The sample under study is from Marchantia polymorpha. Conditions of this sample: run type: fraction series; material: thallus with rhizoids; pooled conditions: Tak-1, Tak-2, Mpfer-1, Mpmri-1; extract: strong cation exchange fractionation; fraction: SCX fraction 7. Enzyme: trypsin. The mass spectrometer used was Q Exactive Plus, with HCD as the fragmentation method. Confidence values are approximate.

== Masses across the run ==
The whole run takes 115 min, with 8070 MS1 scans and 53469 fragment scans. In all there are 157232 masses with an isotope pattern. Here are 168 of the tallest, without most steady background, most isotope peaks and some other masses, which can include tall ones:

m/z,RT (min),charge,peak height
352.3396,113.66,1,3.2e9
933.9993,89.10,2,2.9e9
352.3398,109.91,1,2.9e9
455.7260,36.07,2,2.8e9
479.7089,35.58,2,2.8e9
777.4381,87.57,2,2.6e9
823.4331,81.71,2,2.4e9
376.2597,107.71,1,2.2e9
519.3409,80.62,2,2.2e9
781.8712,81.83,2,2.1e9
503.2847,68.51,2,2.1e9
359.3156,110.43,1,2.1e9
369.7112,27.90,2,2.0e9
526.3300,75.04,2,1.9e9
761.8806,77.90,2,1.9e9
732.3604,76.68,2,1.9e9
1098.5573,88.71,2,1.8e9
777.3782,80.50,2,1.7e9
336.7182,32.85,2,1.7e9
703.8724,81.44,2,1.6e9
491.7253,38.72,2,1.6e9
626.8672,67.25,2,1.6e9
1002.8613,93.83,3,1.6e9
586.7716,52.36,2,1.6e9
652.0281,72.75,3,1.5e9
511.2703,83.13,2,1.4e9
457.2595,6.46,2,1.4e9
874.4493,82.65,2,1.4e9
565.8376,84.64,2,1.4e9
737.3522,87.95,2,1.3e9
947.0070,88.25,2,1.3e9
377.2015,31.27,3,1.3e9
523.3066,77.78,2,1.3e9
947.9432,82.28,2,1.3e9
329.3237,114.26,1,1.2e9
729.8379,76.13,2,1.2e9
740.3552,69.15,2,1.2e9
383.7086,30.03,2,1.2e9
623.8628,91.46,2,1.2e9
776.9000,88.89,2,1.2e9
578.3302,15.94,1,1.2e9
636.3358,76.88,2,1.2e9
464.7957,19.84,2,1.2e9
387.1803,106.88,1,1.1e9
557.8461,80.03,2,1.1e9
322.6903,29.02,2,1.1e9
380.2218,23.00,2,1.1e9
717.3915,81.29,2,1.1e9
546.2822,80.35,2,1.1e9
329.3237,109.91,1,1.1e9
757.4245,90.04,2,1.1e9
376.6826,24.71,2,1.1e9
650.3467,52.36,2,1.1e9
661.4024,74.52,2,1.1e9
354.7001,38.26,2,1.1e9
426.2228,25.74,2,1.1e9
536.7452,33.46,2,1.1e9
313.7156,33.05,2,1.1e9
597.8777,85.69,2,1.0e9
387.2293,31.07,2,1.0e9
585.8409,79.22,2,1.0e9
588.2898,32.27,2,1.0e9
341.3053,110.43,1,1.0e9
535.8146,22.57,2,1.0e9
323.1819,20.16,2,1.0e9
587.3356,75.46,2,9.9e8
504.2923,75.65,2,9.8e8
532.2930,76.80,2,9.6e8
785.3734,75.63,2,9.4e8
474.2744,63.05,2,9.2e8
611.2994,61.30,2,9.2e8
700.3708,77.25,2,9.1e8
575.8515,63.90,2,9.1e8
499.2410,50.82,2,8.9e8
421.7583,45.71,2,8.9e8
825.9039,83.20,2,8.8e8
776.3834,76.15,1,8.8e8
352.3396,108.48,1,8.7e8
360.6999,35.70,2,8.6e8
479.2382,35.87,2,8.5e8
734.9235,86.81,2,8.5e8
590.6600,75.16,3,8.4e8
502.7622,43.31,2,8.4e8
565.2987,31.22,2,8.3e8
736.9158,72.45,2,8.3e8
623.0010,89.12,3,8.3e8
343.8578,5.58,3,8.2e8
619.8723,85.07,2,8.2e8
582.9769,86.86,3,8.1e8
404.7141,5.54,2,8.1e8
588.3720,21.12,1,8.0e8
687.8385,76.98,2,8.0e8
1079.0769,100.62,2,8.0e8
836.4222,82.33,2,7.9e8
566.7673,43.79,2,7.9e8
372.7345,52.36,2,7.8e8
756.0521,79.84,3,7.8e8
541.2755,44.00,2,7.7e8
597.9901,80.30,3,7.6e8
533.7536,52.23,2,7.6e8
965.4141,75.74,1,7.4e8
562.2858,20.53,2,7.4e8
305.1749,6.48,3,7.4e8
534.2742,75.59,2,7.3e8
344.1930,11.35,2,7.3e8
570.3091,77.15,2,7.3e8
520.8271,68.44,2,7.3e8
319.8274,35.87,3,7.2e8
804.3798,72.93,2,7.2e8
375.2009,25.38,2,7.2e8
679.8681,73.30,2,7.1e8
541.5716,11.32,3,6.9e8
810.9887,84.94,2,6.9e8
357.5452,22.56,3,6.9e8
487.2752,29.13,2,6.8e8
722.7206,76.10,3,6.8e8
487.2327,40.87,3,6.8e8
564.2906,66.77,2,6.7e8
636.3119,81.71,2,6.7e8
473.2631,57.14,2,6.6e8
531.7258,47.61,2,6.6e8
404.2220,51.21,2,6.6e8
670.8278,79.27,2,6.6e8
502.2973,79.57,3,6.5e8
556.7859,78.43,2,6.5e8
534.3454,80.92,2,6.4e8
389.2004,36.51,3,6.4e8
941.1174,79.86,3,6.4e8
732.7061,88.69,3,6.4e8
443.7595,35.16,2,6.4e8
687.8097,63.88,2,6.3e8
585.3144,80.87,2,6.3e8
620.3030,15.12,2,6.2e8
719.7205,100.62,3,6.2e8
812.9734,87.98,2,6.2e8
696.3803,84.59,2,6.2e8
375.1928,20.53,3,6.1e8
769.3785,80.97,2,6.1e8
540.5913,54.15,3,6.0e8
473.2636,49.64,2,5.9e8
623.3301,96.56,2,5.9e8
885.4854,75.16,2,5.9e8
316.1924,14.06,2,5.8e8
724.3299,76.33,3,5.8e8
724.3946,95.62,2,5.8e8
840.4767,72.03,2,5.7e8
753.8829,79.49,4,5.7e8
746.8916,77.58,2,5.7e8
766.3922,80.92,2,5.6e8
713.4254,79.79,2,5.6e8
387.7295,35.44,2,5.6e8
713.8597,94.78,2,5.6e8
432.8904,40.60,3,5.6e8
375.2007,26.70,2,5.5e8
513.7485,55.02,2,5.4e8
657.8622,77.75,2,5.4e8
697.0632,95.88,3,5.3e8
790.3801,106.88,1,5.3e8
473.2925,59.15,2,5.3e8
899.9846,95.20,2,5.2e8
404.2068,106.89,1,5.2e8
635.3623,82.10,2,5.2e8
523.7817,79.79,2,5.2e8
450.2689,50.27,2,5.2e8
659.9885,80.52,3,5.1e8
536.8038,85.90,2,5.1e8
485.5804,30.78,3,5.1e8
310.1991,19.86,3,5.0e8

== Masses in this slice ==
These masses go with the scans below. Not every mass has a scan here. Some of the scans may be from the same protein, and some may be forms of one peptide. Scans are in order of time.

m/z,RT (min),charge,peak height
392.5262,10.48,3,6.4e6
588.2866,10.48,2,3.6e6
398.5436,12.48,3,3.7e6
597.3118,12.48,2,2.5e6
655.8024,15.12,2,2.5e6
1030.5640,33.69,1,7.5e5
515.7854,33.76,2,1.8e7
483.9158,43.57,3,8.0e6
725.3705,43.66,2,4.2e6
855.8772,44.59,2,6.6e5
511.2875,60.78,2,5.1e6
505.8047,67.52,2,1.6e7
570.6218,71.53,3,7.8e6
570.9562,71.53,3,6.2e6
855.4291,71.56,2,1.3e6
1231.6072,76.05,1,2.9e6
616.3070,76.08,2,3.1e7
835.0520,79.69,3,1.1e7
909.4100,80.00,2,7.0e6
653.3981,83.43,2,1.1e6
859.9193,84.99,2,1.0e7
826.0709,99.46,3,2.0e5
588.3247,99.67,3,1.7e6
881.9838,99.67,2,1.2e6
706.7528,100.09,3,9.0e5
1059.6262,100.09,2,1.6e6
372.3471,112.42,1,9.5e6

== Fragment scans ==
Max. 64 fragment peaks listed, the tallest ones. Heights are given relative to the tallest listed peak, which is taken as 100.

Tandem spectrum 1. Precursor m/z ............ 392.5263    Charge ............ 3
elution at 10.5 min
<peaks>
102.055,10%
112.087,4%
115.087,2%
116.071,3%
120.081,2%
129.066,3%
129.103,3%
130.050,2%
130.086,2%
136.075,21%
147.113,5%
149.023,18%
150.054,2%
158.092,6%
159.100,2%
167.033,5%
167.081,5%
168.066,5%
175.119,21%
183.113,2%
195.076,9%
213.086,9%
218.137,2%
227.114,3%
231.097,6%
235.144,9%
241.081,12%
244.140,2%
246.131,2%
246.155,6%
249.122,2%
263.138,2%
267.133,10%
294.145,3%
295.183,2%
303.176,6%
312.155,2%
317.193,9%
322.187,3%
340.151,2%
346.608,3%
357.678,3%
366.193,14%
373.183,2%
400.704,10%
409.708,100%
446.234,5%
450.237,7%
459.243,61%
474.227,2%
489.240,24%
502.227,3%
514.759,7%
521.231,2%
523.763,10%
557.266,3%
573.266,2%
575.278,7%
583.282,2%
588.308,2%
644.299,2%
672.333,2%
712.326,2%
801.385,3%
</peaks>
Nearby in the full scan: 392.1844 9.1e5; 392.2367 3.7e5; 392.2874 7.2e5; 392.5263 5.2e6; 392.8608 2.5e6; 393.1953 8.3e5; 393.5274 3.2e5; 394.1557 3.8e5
Best match: EEVSREEAAR
Assignment confidence: confident
Source protein: threonine--tRNA ligase (AXG93_313s1010, A0A176VFV9)
Matched peaks:
  175.119 y1
  246.155 y2
  317.193 y3
  159.100 y3++
  446.234 y4
  575.278 y5
  366.193 y6++
  409.708 y7++
  459.243 y8++
  523.763 y9++
  158.092 y1-NH3
  557.266 y5-H2O
  357.678 y6-NH3++
  801.385 y7-NH3
  400.704 y7-H2O++
  450.237 y8-H2O++
  514.759 y9-H2O++
  241.081 b2-H2O
  340.151 b3-H2O
  583.282 b5-H2O
  712.326 b6-H2O
  102.055 a1
  231.097 a2
  244.140 int SR
  373.183 int SRE
  502.227 int SREE
  112.087 Imm-R-NH3

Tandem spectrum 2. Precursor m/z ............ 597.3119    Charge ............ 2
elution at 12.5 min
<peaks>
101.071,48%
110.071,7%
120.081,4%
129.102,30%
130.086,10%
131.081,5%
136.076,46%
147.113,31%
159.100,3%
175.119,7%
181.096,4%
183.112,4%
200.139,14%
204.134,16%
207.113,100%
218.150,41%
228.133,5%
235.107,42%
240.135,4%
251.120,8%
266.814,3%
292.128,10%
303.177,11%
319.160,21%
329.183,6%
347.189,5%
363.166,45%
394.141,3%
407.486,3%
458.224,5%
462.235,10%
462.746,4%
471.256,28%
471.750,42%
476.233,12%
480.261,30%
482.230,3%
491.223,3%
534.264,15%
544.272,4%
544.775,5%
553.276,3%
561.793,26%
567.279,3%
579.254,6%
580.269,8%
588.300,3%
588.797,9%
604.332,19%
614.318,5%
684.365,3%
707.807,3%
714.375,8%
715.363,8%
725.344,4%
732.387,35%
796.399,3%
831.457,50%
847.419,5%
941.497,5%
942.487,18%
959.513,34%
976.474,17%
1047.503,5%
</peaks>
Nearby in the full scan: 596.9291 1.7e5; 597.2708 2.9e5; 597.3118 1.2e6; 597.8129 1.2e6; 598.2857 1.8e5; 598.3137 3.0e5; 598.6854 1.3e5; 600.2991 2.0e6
Best match: AYQVQKEEAK
Assignment confidence: confident
Source protein: threonine--tRNA ligase (AXG93_313s1010, A0A176VFV9)
Matched peaks:
  147.113 y1
  218.150 y2
  347.189 y3
  476.233 y4
  604.332 y5
  732.387 y6
  831.457 y7
  959.513 y8
  480.261 y8++
  561.793 y9++
  235.107 b2
  363.166 b3
  462.235 b4
  976.474 b8
  1047.503 b9
  129.102 y1-H2O
  130.086 y1-NH3
  200.139 y2-H2O
  329.183 y3-H2O
  458.224 y4-H2O
  714.375 y6-H2O
  715.363 y6-NH3
  941.497 y8-H2O
  942.487 y8-NH3
  471.256 y8-H2O++
  471.750 y8-NH3++
  553.276 y9-NH3++
  207.113 a2
  588.300 precursor-H2O++
  588.797 precursor-NH3++
  228.133 int QV
  292.128 int YQ
  101.071 Imm-Q
  136.076 Imm-Y

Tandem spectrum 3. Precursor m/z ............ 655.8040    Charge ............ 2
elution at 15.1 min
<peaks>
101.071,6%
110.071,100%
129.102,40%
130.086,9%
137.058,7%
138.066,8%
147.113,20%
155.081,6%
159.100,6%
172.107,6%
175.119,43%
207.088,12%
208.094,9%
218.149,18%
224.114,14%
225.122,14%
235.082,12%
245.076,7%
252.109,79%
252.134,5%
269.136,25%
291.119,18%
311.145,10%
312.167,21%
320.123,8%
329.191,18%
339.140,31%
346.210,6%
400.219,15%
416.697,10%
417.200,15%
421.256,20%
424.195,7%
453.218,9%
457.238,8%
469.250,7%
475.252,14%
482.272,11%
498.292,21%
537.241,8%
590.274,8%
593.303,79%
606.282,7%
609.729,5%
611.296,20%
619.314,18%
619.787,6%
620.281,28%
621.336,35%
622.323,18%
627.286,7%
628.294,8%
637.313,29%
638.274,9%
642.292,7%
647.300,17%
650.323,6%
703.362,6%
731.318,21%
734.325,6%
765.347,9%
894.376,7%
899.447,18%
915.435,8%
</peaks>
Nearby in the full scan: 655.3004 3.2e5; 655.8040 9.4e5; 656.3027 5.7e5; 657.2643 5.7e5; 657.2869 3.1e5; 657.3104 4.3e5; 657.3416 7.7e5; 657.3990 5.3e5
Best match: none found

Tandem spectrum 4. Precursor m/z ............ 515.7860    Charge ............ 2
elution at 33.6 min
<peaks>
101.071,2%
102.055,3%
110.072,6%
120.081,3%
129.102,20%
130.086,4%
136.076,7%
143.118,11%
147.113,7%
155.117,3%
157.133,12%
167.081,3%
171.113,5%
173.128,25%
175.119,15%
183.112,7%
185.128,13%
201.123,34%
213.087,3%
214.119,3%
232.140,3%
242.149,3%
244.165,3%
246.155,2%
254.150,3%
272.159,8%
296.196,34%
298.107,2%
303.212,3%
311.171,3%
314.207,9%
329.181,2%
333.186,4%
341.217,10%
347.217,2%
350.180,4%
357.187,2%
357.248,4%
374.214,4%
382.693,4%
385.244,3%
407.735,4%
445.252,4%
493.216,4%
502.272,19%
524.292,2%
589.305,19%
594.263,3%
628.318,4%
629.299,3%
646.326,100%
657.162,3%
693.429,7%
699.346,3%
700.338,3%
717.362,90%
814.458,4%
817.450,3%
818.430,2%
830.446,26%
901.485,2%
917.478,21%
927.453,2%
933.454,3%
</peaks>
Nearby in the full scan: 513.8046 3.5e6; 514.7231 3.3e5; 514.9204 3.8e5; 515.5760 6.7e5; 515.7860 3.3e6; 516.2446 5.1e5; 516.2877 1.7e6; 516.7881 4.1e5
Best match: LSLAGSGAQAR
Assignment confidence: confident
Source protein: Sulfate ABC transporter substrate-binding protein (Mp_4g19280, A0AAF6BBJ3)
Matched peaks:
  175.119 y1
  246.155 y2
  374.214 y3
  445.252 y4
  502.272 y5
  589.305 y6
  646.326 y7
  717.362 y8
  830.446 y9
  917.478 y10
  201.123 b2
  314.207 b3
  385.244 b4
  357.187 y3-NH3
  628.318 y7-H2O
  629.299 y7-NH3
  699.346 y8-H2O
  700.338 y8-NH3
  350.180 y8-H2O++
  183.112 b2-H2O
  296.196 b3-H2O
  173.128 a2
  357.248 a4
  157.133 int LA-CO
  185.128 int LA
  242.149 int LAG
  254.150 int SLA-H2O
  272.159 int SLA
  329.181 int SLAG
  101.071 Imm-Q

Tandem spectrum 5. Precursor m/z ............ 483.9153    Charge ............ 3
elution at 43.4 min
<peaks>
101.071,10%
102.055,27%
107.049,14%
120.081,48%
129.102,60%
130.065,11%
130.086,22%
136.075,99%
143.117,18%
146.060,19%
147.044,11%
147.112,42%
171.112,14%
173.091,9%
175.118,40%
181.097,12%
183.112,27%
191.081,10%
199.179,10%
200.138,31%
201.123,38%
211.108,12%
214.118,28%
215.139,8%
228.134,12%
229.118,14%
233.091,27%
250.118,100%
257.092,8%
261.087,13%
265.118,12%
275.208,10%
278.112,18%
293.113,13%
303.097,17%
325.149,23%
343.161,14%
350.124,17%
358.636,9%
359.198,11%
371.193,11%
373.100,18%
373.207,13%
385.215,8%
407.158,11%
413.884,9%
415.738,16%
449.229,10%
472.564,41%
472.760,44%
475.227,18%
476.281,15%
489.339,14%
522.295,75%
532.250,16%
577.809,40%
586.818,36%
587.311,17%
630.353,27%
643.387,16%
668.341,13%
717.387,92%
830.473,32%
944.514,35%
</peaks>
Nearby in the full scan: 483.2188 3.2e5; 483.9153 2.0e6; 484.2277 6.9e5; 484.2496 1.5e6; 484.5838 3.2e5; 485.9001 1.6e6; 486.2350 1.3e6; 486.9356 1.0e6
Best match: NYEVNLSTRPEK
Assignment confidence: confident
Source protein: threonine--tRNA ligase (AXG93_313s1010, A0A176VFV9)
Matched peaks:
  147.112 y1
  373.207 y3
  630.353 y5
  717.387 y6
  359.198 y6++
  830.473 y7
  415.738 y7++
  944.514 y8
  472.760 y8++
  522.295 y9++
  586.818 y10++
  668.341 y11++
  278.112 b2
  407.158 b3
  129.102 y1-H2O
  130.086 y1-NH3
  577.809 y10-H2O++
  261.087 b2-NH3
  250.118 a2
  183.112 int LS-H2O
  200.138 int NL-CO
  201.123 int LS
  211.108 int EV-H2O
  214.118 int VN
  228.134 int NL
  229.118 int EV
  265.118 int YE-CO
  293.113 int YE
  325.149 int EVN-H2O
  343.161 int EVN
  102.055 Imm-E
  136.075 Imm-Y

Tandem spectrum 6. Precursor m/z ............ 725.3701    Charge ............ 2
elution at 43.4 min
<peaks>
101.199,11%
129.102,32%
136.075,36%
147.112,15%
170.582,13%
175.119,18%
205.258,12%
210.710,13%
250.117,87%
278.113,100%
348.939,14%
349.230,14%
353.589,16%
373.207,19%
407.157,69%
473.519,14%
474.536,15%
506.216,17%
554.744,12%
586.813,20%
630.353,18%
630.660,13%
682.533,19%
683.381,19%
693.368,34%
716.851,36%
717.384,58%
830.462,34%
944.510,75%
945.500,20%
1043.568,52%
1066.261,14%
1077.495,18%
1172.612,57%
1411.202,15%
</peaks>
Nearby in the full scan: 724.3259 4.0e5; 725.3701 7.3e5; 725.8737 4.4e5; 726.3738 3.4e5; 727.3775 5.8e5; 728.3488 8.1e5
The same neutral mass as scan 5, at another charge and at about the same time. Recurring here: scan 5's b3, y1, y3, y5, y6, y7, y8 and y10++.
Best match: NYEVNLSTRPEK
Assignment confidence: confident
Source protein: threonine--tRNA ligase (AXG93_313s1010, A0A176VFV9)
Matched peaks:
  147.112 y1
  373.207 y3
  630.353 y5
  717.384 y6
  830.462 y7
  944.510 y8
  1043.568 y9
  1172.612 y10
  586.813 y10++
  278.113 b2
  407.157 b3
  506.216 b4
  129.102 y1-H2O
  250.117 a2
  716.851 precursor-NH3++
  136.075 Imm-Y

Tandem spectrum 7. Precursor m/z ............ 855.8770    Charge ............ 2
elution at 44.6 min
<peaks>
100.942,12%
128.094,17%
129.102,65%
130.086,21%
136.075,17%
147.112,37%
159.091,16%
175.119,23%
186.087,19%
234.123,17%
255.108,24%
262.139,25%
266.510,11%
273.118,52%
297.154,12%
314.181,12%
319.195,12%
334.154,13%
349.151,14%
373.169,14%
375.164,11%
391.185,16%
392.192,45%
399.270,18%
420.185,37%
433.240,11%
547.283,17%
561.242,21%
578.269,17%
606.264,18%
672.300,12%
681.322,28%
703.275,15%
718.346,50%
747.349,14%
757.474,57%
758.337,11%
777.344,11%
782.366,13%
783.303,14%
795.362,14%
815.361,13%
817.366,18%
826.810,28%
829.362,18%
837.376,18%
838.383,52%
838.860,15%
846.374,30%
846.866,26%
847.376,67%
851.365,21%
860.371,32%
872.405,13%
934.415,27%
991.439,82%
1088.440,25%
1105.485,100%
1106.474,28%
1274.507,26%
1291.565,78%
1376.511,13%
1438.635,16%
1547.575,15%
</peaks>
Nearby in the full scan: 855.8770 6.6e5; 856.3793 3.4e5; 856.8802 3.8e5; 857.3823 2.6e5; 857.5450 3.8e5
Best match: ASNFWNGSEGNGGNTAK
Assignment confidence: confident
Source protein: Sulfate ABC transporter substrate-binding protein (Mp_4g19280, A0AAF6BBJ3)
Matched peaks:
  147.112 y1
  319.195 y3
  433.240 y4
  547.283 y6
  718.346 y8
  847.376 y9
  934.415 y10
  991.439 y11
  1105.485 y12
  1291.565 y13
  1438.635 y14
  273.118 b3
  420.185 b4
  606.264 b5
  777.344 b7
  129.102 y1-H2O
  130.086 y1-NH3
  1088.440 y12-NH3
  255.108 b3-H2O
  703.275 b6-NH3
  392.192 a4
  578.269 a5
  846.866 precursor-H2O++
  334.154 int FW
  349.151 int SNF
  159.091 Imm-W

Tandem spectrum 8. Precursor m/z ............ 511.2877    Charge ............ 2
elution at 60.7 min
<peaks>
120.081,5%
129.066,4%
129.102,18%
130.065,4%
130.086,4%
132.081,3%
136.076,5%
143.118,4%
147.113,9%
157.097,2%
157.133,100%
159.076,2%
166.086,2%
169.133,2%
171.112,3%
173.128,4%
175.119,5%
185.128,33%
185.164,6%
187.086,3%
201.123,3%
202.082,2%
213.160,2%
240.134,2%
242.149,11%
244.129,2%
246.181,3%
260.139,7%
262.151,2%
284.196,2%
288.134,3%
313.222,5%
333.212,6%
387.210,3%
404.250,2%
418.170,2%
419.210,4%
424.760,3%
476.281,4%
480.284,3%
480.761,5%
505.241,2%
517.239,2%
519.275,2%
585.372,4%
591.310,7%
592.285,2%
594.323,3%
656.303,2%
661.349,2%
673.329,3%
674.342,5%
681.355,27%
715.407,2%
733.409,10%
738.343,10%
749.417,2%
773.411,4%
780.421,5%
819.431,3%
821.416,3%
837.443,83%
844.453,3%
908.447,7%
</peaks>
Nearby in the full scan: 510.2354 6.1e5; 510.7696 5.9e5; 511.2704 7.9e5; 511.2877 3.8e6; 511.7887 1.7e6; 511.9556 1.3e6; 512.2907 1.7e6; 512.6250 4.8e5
Best match: AIGVSNFSVK
Assignment confidence: confident
Source protein: NADP-dependent oxidoreductase domain-containing protein (AXG93_1971s1000, A0A176WJ60)
Matched peaks:
  147.113 y1
  246.181 y2
  333.212 y3
  480.284 y4
  594.323 y5
  681.355 y6
  780.421 y7
  837.443 y8
  185.128 b2
  242.149 b3
  129.102 y1-H2O
  130.086 y1-NH3
  819.431 y8-H2O
  157.133 a2
  143.118 int IG-CO
  157.097 int GV
  171.112 int IG
  202.082 int SN
  244.129 int GVS
  120.081 Imm-F

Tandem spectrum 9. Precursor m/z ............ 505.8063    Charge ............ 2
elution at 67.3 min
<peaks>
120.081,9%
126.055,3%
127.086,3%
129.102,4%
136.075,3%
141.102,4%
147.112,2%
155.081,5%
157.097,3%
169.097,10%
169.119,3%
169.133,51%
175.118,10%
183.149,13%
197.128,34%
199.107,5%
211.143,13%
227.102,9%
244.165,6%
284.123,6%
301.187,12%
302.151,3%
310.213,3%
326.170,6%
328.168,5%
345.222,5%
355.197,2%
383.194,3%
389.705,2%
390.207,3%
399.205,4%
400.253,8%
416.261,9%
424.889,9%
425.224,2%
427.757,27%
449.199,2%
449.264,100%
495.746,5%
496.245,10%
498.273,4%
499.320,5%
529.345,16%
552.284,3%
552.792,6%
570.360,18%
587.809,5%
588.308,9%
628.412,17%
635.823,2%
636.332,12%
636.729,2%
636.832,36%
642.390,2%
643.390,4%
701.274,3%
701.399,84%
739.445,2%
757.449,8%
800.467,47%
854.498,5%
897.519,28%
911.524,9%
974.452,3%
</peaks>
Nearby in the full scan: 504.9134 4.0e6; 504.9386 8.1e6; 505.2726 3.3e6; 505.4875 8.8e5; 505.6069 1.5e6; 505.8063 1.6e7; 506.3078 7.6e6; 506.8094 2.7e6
Best match: IPVMAVVGPK
Assignment confidence: confident
Source protein: threonine--tRNA ligase (AXG93_313s1010, A0A176VFV9)
Matched peaks:
  147.112 y1
  244.165 y2
  301.187 y3
  400.253 y4
  499.320 y5
  570.360 y6
  701.399 y7
  800.467 y8
  897.519 y9
  449.264 y9++
  211.143 b2
  310.213 b3
  129.102 y1-H2O
  183.149 a2
  127.086 int GP-CO
  155.081 int GP
  157.097 int VG
  169.133 int PV-CO
  197.128 int PV
  302.151 int VMA
  328.168 int PVM
  399.205 int PVMA
  498.273 int PVMAV

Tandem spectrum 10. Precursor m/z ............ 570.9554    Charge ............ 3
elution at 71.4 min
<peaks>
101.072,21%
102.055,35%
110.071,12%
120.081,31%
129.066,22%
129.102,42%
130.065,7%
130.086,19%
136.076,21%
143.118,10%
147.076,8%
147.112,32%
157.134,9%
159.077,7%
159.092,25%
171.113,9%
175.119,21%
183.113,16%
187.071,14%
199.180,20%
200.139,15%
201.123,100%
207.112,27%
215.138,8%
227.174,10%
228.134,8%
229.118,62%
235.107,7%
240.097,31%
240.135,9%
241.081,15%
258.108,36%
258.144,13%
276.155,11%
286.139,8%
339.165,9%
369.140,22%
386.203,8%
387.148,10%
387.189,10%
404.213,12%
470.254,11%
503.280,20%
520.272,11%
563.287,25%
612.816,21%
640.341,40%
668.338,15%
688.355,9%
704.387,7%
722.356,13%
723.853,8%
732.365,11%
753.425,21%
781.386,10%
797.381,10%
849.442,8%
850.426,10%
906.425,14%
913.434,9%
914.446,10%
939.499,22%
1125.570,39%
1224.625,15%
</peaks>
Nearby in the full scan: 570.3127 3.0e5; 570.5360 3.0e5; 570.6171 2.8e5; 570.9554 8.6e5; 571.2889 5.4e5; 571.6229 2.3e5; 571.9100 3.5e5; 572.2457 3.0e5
Best match: VEEQVGEWLHVQEK as its M+1 isotope
Assignment confidence: confident
Source protein: Sulfate ABC transporter substrate-binding protein (Mp_4g19280, A0AAF6BBJ3)
Matched peaks:
  147.112 y1
  276.155 y2
  404.213 y3
  503.280 y4
  640.341 y5
  753.425 y6
  939.499 y7
  470.254 y7++
  1125.570 y9
  563.287 y9++
  1224.625 y10
  612.816 y10++
  229.118 b2
  129.102 y1-H2O
  130.086 y1-NH3
  258.144 y2-H2O
  386.203 y3-H2O
  387.189 y3-NH3
  668.338 y11-NH3++
  732.365 y12-H2O++
  797.381 y13-NH3++
  201.123 a2
  159.077 int GE-CO
  187.071 int GE
  200.139 int QV-CO
  228.134 int QV
  240.097 int EQ-H2O
  258.108 int EQ
  286.139 int VGE
  369.140 int EEQ-H2O
  387.148 int EEQ
  101.072 Imm-Q
  102.055 Imm-E
  110.071 Imm-H
  159.092 Imm-W

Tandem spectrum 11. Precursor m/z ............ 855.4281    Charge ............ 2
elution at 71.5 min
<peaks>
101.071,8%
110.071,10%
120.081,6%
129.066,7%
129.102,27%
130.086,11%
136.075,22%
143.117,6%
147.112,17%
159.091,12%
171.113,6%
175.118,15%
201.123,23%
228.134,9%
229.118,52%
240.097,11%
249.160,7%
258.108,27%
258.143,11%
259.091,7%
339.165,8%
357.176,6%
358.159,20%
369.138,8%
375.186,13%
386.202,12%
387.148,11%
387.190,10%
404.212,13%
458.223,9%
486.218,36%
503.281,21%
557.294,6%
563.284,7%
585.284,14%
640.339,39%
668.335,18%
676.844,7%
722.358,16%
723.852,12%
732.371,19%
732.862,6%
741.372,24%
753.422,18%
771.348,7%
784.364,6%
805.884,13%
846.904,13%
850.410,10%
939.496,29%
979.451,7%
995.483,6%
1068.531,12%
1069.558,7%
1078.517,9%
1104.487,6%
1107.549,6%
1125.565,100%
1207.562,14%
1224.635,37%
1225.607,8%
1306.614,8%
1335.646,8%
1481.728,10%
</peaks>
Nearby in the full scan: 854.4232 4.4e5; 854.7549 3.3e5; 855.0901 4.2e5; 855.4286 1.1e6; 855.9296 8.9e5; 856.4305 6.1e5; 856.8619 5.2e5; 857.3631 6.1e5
Best match: VEEQVGEWLHVQEK
Assignment confidence: confident
Source protein: Sulfate ABC transporter substrate-binding protein (Mp_4g19280, A0AAF6BBJ3)
Matched peaks:
  147.112 y1
  404.212 y3
  503.281 y4
  640.339 y5
  753.422 y6
  939.496 y7
  1068.531 y8
  1125.565 y9
  563.284 y9++
  1224.635 y10
  676.844 y11++
  1481.728 y12
  741.372 y12++
  805.884 y13++
  229.118 b2
  358.159 b3
  486.218 b4
  585.284 b5
  771.348 b7
  1207.562 b10
  129.102 y1-H2O
  130.086 y1-NH3
  258.143 y2-H2O
  386.202 y3-H2O
  387.190 y3-NH3
  1107.549 y9-H2O
  1335.646 y11-NH3
  668.335 y11-NH3++
  732.371 y12-H2O++
  732.862 y12-NH3++
  201.123 a2
  458.223 a4
  557.294 a5
  846.904 precursor-NH3++
  228.134 int QV
  240.097 int EQ-H2O
  258.108 int EQ
  259.091 int EE
  339.165 int EQV-H2O
  357.176 int EQV
  369.138 int EEQ-H2O
  387.148 int EEQ
  101.071 Imm-Q
  110.071 Imm-H
  159.091 Imm-W

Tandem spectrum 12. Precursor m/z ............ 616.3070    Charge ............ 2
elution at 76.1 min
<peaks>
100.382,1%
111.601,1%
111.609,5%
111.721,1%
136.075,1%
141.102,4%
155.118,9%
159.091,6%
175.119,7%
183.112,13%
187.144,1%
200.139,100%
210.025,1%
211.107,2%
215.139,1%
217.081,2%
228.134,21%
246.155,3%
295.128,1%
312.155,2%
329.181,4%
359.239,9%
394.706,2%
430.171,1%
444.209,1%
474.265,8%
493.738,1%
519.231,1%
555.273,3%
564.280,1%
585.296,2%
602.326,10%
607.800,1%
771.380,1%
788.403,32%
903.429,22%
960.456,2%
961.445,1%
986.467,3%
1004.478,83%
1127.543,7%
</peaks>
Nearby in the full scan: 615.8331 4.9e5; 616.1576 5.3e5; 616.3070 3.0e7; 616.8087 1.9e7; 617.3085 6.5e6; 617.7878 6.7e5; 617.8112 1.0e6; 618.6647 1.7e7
Best match: NITDWQDLAR
Assignment confidence: confident
Source protein: Sulfate ABC transporter substrate-binding protein (Mp_4g19280, A0AAF6BBJ3)
Matched peaks:
  175.119 y1
  246.155 y2
  359.239 y3
  474.265 y4
  602.326 y5
  788.403 y6
  394.706 y6++
  903.429 y7
  1004.478 y8
  228.134 b2
  329.181 b3
  444.209 b4
  585.296 y5-NH3
  771.380 y6-NH3
  493.738 y8-H2O++
  211.107 b2-NH3
  312.155 b3-NH3
  200.139 a2
  187.144 int IT-CO
  215.139 int IT
  217.081 int TD
  430.171 int DWQ
  159.091 Imm-W

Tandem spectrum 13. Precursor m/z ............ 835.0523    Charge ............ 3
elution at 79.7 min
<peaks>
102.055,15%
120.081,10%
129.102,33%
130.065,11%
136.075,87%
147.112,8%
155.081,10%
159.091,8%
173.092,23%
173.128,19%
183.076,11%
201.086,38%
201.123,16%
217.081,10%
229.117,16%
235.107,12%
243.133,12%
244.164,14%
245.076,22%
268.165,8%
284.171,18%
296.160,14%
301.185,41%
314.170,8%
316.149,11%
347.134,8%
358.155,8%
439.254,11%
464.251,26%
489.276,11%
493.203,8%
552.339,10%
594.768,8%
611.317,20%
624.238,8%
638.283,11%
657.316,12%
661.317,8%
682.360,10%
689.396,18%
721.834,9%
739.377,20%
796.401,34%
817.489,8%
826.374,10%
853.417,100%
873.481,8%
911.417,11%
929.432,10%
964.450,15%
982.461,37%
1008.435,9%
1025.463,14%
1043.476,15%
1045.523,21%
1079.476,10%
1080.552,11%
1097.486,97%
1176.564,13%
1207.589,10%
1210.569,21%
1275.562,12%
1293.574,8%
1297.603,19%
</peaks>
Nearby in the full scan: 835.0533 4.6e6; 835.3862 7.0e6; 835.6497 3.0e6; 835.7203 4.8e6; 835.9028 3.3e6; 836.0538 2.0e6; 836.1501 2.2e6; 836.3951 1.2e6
Best match: EALEDKGWNYSIDEGGGAFYGPK
Assignment confidence: confident
Source protein: threonine--tRNA ligase (AXG93_313s1010, A0A176VFV9)
Matched peaks:
  147.112 y1
  244.164 y2
  301.185 y3
  464.251 y4
  611.317 y5
  682.360 y6
  739.377 y7
  796.401 y8
  853.417 y9
  982.461 y10
  1097.486 y11
  1210.569 y12
  1297.603 y13
  201.086 b2
  314.170 b3
  929.432 b8
  1043.476 b9
  1293.574 b11
  129.102 y1-H2O
  964.450 y10-H2O
  1079.476 y11-H2O
  721.834 y14-H2O++
  183.076 b2-H2O
  296.160 b3-H2O
  1025.463 b9-H2O
  594.768 b10-H2O++
  1275.562 b11-H2O
  638.283 b11-H2O++
  102.055 a1
  173.092 a2
  155.081 int GP
  173.128 int SI-CO
  201.123 int SI
  217.081 int ED-CO
  229.117 int ID
  243.133 int LE
  245.076 int ED
  316.149 int SID
  120.081 Imm-F
  136.075 Imm-Y
  159.091 Imm-W

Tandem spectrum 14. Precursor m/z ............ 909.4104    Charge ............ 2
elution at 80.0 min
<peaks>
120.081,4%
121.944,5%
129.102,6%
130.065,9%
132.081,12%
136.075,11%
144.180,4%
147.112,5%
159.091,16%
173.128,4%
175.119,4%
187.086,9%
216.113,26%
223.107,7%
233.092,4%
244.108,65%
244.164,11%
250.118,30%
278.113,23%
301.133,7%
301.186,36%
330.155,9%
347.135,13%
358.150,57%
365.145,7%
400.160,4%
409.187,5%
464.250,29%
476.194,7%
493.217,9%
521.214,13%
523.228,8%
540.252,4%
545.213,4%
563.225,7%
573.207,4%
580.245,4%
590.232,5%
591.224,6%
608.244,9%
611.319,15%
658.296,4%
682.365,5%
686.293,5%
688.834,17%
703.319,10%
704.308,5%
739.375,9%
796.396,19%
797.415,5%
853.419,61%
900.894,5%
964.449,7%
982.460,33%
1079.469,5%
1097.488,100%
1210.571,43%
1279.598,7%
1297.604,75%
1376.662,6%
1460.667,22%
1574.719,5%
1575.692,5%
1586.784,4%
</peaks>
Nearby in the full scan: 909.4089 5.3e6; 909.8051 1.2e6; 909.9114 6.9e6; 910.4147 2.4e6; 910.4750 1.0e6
Against scan 13, this peptide measures about 685.33 Da lighter. Recurring here: that scan's y5, y7, y8, y9, y10, y11, y12 and y13. Moved by the same mass: scan 13's b8 to 244.108 (b2 here), b9 to 358.150 (b3 here), b11 to 608.244 (b5 here).
Best match: GWNYSIDEGGGAFYGPK
Assignment confidence: confident
Source protein: threonine--tRNA ligase (AXG93_313s1010, A0A176VFV9)
Matched peaks:
  147.112 y1
  244.164 y2
  301.186 y3
  464.250 y4
  611.319 y5
  739.375 y7
  796.396 y8
  853.419 y9
  982.460 y10
  1097.488 y11
  1210.571 y12
  1297.604 y13
  1460.667 y14
  1574.719 y15
  244.108 b2
  358.150 b3
  521.214 b4
  608.244 b5
  129.102 y1-H2O
  964.449 y10-H2O
  1079.469 y11-H2O
  1279.598 y13-H2O
  590.232 b5-H2O
  591.224 b5-NH3
  703.319 b6-H2O
  704.308 b6-NH3
  216.113 a2
  330.155 a3
  493.217 a4
  900.894 precursor-NH3++
  250.118 int NY-CO
  278.113 int NY
  347.135 int NYS-H2O
  365.145 int NYS
  120.081 Imm-F
  136.075 Imm-Y
  159.091 Imm-W

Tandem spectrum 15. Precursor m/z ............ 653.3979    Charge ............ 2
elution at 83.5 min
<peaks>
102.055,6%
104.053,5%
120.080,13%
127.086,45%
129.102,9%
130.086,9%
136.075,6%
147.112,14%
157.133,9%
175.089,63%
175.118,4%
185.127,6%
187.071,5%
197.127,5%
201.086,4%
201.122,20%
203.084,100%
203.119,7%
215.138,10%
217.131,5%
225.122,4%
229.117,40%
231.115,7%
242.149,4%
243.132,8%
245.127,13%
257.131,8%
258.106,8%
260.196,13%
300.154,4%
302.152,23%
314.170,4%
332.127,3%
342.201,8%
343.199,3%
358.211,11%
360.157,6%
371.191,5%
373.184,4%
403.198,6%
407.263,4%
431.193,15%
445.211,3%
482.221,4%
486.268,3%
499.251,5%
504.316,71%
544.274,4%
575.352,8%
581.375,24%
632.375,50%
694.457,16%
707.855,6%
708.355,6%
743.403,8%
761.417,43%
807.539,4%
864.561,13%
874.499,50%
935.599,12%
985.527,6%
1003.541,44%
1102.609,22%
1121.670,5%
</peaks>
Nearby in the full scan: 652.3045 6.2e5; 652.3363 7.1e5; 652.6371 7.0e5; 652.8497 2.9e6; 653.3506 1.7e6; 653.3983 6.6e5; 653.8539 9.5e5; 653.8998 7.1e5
Best match: ALGEAGIIPPLVR
Assignment confidence: fairly confident
Source protein: DUF7032 domain-containing protein (AXG93_441s1100, A0A176W2T5)
Matched peaks:
  175.118 y1
  581.375 y5
  694.457 y6
  807.539 y7
  864.561 y8
  935.599 y9
  1121.670 y11
  185.127 b2
  242.149 b3
  371.191 b4
  499.251 b6
  157.133 a2
  343.199 a4
  102.055 Imm-E
Looks chimeric with: AMVELEGAPFLK/2 at m/z 652.85, with y1 147.112, b2 203.084, y2 260.196, b3 302.152, y3 407.263, b4 431.193, y4 504.316, b5 544.274, y5 575.352, y6 632.375, y7 761.417, y8 874.499, y9 1003.541, y10 1102.609

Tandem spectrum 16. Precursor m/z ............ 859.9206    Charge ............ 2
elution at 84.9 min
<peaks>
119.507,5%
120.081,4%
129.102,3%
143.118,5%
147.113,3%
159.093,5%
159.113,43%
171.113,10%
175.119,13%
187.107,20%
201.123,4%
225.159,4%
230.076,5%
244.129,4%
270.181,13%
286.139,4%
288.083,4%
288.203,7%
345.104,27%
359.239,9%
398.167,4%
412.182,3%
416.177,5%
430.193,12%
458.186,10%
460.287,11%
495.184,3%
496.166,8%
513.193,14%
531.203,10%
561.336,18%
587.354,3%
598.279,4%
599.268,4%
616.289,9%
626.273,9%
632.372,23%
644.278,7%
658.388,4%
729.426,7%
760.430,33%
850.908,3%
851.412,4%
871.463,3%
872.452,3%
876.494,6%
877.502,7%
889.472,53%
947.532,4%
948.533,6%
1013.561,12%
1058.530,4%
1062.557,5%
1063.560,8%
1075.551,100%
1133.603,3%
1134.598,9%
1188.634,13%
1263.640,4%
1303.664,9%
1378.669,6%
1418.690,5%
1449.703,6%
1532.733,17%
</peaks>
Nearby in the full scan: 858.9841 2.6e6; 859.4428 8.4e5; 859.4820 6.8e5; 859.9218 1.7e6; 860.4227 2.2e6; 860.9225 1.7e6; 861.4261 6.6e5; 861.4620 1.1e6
Best match: SVGGDDIWEQATTALR
Assignment confidence: confident
Source protein: threonine--tRNA ligase (AXG93_313s1010, A0A176VFV9)
Matched peaks:
  175.119 y1
  288.203 y2
  359.239 y3
  460.287 y4
  561.336 y5
  632.372 y6
  760.430 y7
  889.472 y8
  1075.551 y9
  1188.634 y10
  1303.664 y11
  1418.690 y12
  1532.733 y14
  187.107 b2
  244.129 b3
  416.177 b5
  531.203 b6
  871.463 y8-H2O
  872.452 y8-NH3
  1058.530 y9-NH3
  398.167 b5-H2O
  513.193 b6-H2O
  626.273 b7-H2O
  159.113 a2
  850.908 precursor-H2O++
  851.412 precursor-NH3++
  230.076 int GGD
  288.083 int GDD
  345.104 int GGDD
  430.193 int EQAT
  159.093 Imm-W

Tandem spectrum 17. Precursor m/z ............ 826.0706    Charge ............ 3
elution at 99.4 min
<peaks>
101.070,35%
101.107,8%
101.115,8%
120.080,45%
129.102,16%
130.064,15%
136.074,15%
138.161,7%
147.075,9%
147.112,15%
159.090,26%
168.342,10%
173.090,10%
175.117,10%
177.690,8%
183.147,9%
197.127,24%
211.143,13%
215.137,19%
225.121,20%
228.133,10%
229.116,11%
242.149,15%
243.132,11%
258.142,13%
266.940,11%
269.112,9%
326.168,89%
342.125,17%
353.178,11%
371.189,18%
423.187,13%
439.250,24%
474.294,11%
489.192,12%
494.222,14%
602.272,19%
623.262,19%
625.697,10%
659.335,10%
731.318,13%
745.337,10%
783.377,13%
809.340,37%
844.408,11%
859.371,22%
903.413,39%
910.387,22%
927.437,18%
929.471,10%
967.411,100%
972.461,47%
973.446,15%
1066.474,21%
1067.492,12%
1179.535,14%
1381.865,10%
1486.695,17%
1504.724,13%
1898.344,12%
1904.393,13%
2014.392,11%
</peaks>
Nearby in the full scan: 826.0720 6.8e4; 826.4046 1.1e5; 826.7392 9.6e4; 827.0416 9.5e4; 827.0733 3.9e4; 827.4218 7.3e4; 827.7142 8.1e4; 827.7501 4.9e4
Best match: EIQPEDFLPLDLVGTWEAM(ox)EK
Assignment confidence: confident
Source protein: NADP-dependent oxidoreductase domain-containing protein (AXG93_1971s1000, A0A176WJ60)
Matched peaks:
  147.112 y1
  423.187 y3
  494.222 y4
  623.262 y5
  809.340 y6
  910.387 y7
  967.411 y8
  1066.474 y9
  1504.724 y13
  243.132 b2
  371.189 b3
  859.371 b7
  972.461 b8
  129.102 y1-H2O
  258.142 y2-H2O
  903.413 y8-CH4SO
  1486.695 y13-H2O
  225.121 b2-H2O
  353.178 b3-H2O
  215.137 a2
  183.147 int LP-CO
  211.143 int LP
  229.116 int LD
  242.149 int IQ
  326.168 int PLD
  342.125 int PED
  439.250 int LPLD
  489.192 int PEDF
  602.272 int PEDFL
  101.070 Imm-Q
  101.107 Imm-K
  120.080 Imm-F
  159.090 Imm-W

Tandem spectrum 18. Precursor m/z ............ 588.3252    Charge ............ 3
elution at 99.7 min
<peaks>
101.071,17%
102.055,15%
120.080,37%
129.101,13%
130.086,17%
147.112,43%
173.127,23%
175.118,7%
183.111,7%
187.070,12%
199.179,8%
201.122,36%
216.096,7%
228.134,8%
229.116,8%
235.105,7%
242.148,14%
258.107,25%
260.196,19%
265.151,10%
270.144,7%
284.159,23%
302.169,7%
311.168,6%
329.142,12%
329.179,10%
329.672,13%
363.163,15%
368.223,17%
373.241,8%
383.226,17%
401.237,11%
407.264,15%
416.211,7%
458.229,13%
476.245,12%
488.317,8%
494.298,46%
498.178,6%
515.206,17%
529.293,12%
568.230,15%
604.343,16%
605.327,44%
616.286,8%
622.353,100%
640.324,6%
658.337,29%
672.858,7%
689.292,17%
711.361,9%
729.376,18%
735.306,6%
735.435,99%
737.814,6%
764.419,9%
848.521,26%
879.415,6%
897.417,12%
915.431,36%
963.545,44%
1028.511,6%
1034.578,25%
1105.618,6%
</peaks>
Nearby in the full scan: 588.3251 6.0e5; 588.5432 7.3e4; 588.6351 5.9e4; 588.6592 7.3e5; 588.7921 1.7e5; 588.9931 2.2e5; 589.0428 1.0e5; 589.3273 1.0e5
Best match: ISTVQEAADLIQSFIK
Assignment confidence: confident
Source protein: Acyl carrier protein (AXG93_1881s1390, A0A176W493)
Matched peaks:
  147.112 y1
  260.196 y2
  407.264 y3
  494.298 y4
  622.353 y5
  735.435 y6
  368.223 y6++
  848.521 y7
  963.545 y8
  1034.578 y9
  1105.618 y10
  201.122 b2
  302.169 b3
  401.237 b4
  529.293 b5
  658.337 b6
  729.376 b7
  915.431 b9
  1028.511 b10
  129.101 y1-H2O
  130.086 y1-NH3
  604.343 y5-H2O
  605.327 y5-NH3
  672.858 y12-H2O++
  183.111 b2-H2O
  284.159 b3-H2O
  383.226 b4-H2O
  640.324 b6-H2O
  711.361 b7-H2O
  897.417 b9-H2O
  173.127 a2
  373.241 a4
  187.070 int AD
  216.096 int QS
  228.134 int VQ
  229.116 int DL
  235.105 int SF
  242.148 int IQ
  258.107 int QE
  311.168 int TVQ-H2O
  329.142 int QEA
  329.179 int TVQ
  363.163 int QSF
  416.211 int STVQ
  476.245 int IQSF
  101.071 Imm-Q
  102.055 Imm-E
  120.080 Imm-F

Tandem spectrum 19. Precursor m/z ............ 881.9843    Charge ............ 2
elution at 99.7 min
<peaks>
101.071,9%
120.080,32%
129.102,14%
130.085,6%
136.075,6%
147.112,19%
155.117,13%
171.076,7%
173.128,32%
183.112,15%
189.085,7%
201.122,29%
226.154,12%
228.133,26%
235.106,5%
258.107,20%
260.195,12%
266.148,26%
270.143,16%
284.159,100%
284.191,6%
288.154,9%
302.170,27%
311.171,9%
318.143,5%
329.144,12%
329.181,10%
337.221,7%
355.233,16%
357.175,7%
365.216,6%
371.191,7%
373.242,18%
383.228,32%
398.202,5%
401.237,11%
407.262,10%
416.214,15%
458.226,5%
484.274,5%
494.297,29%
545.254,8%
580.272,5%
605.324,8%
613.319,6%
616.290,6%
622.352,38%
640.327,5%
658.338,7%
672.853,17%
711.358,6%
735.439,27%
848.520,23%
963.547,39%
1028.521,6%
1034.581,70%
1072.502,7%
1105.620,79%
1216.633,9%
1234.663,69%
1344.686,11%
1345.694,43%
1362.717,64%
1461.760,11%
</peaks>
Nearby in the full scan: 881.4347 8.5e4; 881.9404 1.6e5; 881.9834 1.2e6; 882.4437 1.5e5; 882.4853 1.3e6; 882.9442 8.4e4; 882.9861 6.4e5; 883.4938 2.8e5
Same neutral mass as scan 18, at another charge and at about the same time. Shared peaks include scan 18's y3, y4, y5, y6, y7, y8, y9 and y10.
Best match: ISTVQEAADLIQSFIK
Assignment confidence: confident
Source protein: Acyl carrier protein (AXG93_1881s1390, A0A176W493)
Matched peaks:
  147.112 y1
  260.195 y2
  407.262 y3
  494.297 y4
  622.352 y5
  735.439 y6
  848.520 y7
  963.547 y8
  1034.581 y9
  1105.620 y10
  1234.663 y11
  1362.717 y12
  201.122 b2
  302.170 b3
  401.237 b4
  658.338 b6
  1028.521 b10
  129.102 y1-H2O
  130.085 y1-NH3
  605.324 y5-NH3
  1345.694 y12-NH3
  672.853 y12-H2O++
  183.112 b2-H2O
  284.159 b3-H2O
  383.228 b4-H2O
  640.327 b6-H2O
  711.358 b7-H2O
  173.128 a2
  373.242 a4
  171.076 int ST-H2O
  189.085 int ST
  228.133 int VQ
  235.106 int SF
  258.107 int QE
  270.143 int STV-H2O
  288.154 int STV
  311.171 int TVQ-H2O
  329.144 int QEA
  329.181 int TVQ
  355.233 int LIQ
  357.175 int VQE
  371.191 int AADL
  416.214 int STVQ
  101.071 Imm-Q
  120.080 Imm-F

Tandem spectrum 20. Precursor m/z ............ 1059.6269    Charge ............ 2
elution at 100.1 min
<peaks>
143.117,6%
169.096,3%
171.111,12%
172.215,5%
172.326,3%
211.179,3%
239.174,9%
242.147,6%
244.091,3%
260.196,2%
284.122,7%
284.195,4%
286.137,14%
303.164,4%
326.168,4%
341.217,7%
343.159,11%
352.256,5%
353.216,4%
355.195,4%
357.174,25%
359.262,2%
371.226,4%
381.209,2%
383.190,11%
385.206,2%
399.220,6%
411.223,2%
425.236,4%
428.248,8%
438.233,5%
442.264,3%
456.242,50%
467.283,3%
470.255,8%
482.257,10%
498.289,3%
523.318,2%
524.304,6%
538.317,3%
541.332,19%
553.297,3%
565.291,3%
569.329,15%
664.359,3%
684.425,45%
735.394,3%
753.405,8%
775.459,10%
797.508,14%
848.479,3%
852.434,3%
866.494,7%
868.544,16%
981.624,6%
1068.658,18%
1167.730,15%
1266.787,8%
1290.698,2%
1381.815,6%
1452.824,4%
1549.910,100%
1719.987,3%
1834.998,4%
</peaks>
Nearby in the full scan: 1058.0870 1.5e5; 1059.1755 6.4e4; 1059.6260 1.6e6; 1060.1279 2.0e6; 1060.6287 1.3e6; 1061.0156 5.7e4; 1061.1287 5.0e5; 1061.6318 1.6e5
Best match: AVIDGLPADVVSLALPLDVLK
Assignment confidence: confident
Source protein: Sulfate ABC transporter substrate-binding protein (Mp_4g19280, A0AAF6BBJ3)
Matched peaks:
  260.196 y2
  359.262 y3
  684.425 y6
  797.508 y7
  868.544 y8
  981.624 y9
  1068.658 y10
  1167.730 y11
  1266.787 y12
  1381.815 y13
  1549.910 y15
  775.459 y15++
  171.111 b2
  284.195 b3
  399.220 b4
  456.242 b5
  569.329 b6
  852.434 b9
  381.209 b4-H2O
  438.233 b5-H2O
  143.117 a2
  371.226 a4
  428.248 a5
  541.332 a6
  169.096 int PA
  284.122 int PAD
  286.137 int IDG
  326.168 int PLD
  383.190 int DGLP
  385.206 int VIDG
  425.236 int PLDV
  482.257 int PADVV
  538.317 int PLDVL

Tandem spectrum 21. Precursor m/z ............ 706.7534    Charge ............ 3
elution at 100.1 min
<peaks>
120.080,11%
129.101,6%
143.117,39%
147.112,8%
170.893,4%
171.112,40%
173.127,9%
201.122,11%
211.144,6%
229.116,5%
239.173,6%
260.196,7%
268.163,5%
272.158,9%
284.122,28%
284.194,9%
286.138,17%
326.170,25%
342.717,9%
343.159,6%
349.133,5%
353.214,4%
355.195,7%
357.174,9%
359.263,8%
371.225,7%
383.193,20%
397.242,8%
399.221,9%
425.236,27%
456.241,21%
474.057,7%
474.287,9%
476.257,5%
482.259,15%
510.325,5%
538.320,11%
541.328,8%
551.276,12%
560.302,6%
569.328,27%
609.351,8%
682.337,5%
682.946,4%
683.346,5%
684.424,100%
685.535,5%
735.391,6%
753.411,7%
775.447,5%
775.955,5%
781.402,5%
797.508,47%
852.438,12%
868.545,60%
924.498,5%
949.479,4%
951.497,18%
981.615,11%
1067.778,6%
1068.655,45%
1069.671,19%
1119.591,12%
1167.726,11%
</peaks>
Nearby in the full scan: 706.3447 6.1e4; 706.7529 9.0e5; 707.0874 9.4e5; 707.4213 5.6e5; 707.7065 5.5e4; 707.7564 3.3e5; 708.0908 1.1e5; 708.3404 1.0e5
The same neutral mass as scan 20, at another charge and at about the same time. Shared peaks include scan 20's y3, y6, y7, y8, y9, y10, y11 and y15++.
Best match: AVIDGLPADVVSLALPLDVLK
Assignment confidence: confident
Source protein: Sulfate ABC transporter substrate-binding protein (Mp_4g19280, A0AAF6BBJ3)
Matched peaks:
  147.112 y1
  260.196 y2
  359.263 y3
  474.287 y4
  684.424 y6
  342.717 y6++
  797.508 y7
  868.545 y8
  981.615 y9
  1068.655 y10
  1167.726 y11
  775.447 y15++
  171.112 b2
  284.194 b3
  399.221 b4
  456.241 b5
  569.328 b6
  852.438 b9
  951.497 b10
  129.101 y1-H2O
  1119.591 b12-H2O
  143.117 a2
  371.225 a4
  541.328 a6
  173.127 int SL-CO
  201.122 int SL
  211.144 int LP
  229.116 int ID
  268.163 int GLP
  272.158 int SLA
  284.122 int PAD
  286.138 int IDG
  326.170 int PLD
  383.193 int DGLP
  425.236 int PLDV
  482.259 int PADVV
  538.320 int PLDVL
  775.955 y15++ isotope

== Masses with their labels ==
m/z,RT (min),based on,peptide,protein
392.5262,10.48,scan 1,EEVSREEAAR,threonine--tRNA ligase (A0A176VFV9)
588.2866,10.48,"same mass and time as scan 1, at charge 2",EEVSREEAAR,threonine--tRNA ligase (A0A176VFV9)
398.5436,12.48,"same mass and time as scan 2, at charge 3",AYQVQKEEAK,threonine--tRNA ligase (A0A176VFV9)
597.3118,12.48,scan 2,AYQVQKEEAK,threonine--tRNA ligase (A0A176VFV9)
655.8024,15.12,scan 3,not assigned,-
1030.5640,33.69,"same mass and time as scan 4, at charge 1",LSLAGSGAQAR,Sulfate ABC transporter substrate-binding protein (A0AAF6BBJ3)
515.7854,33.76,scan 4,LSLAGSGAQAR,Sulfate ABC transporter substrate-binding protein (A0AAF6BBJ3)
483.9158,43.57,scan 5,NYEVNLSTRPEK,threonine--tRNA ligase (A0A176VFV9)
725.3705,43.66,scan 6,NYEVNLSTRPEK,threonine--tRNA ligase (A0A176VFV9)
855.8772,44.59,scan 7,ASNFWNGSEGNGGNTAK,Sulfate ABC transporter substrate-binding protein (A0AAF6BBJ3)
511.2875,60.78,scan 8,AIGVSNFSVK,NADP-dependent oxidoreductase domain-containing protein (A0A176WJ60)
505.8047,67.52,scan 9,IPVMAVVGPK,threonine--tRNA ligase (A0A176VFV9)
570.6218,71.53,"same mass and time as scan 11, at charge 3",VEEQVGEWLHVQEK,Sulfate ABC transporter substrate-binding protein (A0AAF6BBJ3)
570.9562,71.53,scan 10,VEEQVGEWLHVQEK as its M+1 isotope,Sulfate ABC transporter substrate-binding protein (A0AAF6BBJ3)
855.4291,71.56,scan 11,VEEQVGEWLHVQEK,Sulfate ABC transporter substrate-binding protein (A0AAF6BBJ3)
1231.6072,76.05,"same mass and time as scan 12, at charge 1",NITDWQDLAR,Sulfate ABC transporter substrate-binding protein (A0AAF6BBJ3)
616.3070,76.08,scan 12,NITDWQDLAR,Sulfate ABC transporter substrate-binding protein (A0AAF6BBJ3)
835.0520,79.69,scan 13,EALEDKGWNYSIDEGGGAFYGPK,threonine--tRNA ligase (A0A176VFV9)
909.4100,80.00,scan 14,GWNYSIDEGGGAFYGPK,threonine--tRNA ligase (A0A176VFV9)
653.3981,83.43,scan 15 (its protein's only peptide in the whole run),ALGEAGIIPPLVR,DUF7032 domain-containing protein (A0A176W2T5) (rests on one peptide)
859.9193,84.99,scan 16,SVGGDDIWEQATTALR,threonine--tRNA ligase (A0A176VFV9)
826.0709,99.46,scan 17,EIQPEDFLPLDLVGTWEAM(ox)EK,NADP-dependent oxidoreductase domain-containing protein (A0A176WJ60)
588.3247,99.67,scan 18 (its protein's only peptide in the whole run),ISTVQEAADLIQSFIK,Acyl carrier protein (A0A176W493) (rests on one peptide)
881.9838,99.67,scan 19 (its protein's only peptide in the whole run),ISTVQEAADLIQSFIK,Acyl carrier protein (A0A176W493) (rests on one peptide)
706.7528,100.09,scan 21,AVIDGLPADVVSLALPLDVLK,Sulfate ABC transporter substrate-binding protein (A0AAF6BBJ3)
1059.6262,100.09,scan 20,AVIDGLPADVVSLALPLDVLK,Sulfate ABC transporter substrate-binding protein (A0AAF6BBJ3)
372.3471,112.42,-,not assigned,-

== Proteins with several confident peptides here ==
- Scans 1, 2, 5, 6, 9, 13, 14 and 16: 7 peptides of threonine--tRNA ligase (AXG93_313s1010, A0A176VFV9). These scans cover residues 235-244, 354-363, 540-590 and 714-723 of its 762 residues.
- Scans 4, 7, 10, 11, 12, 20 and 21: 5 peptides of Sulfate ABC transporter substrate-binding protein (Mp_4g19280, A0AAF6BBJ3). These scans cover residues 130-146, 190-221, 258-267 and 434-447 of its 469 residues.
- Scans 8 and 17: 2 peptides of NADP-dependent oxidoreductase domain-containing protein (AXG93_1971s1000, A0A176WJ60). These scans cover residues 137-157 and 166-175 of its 327 residues.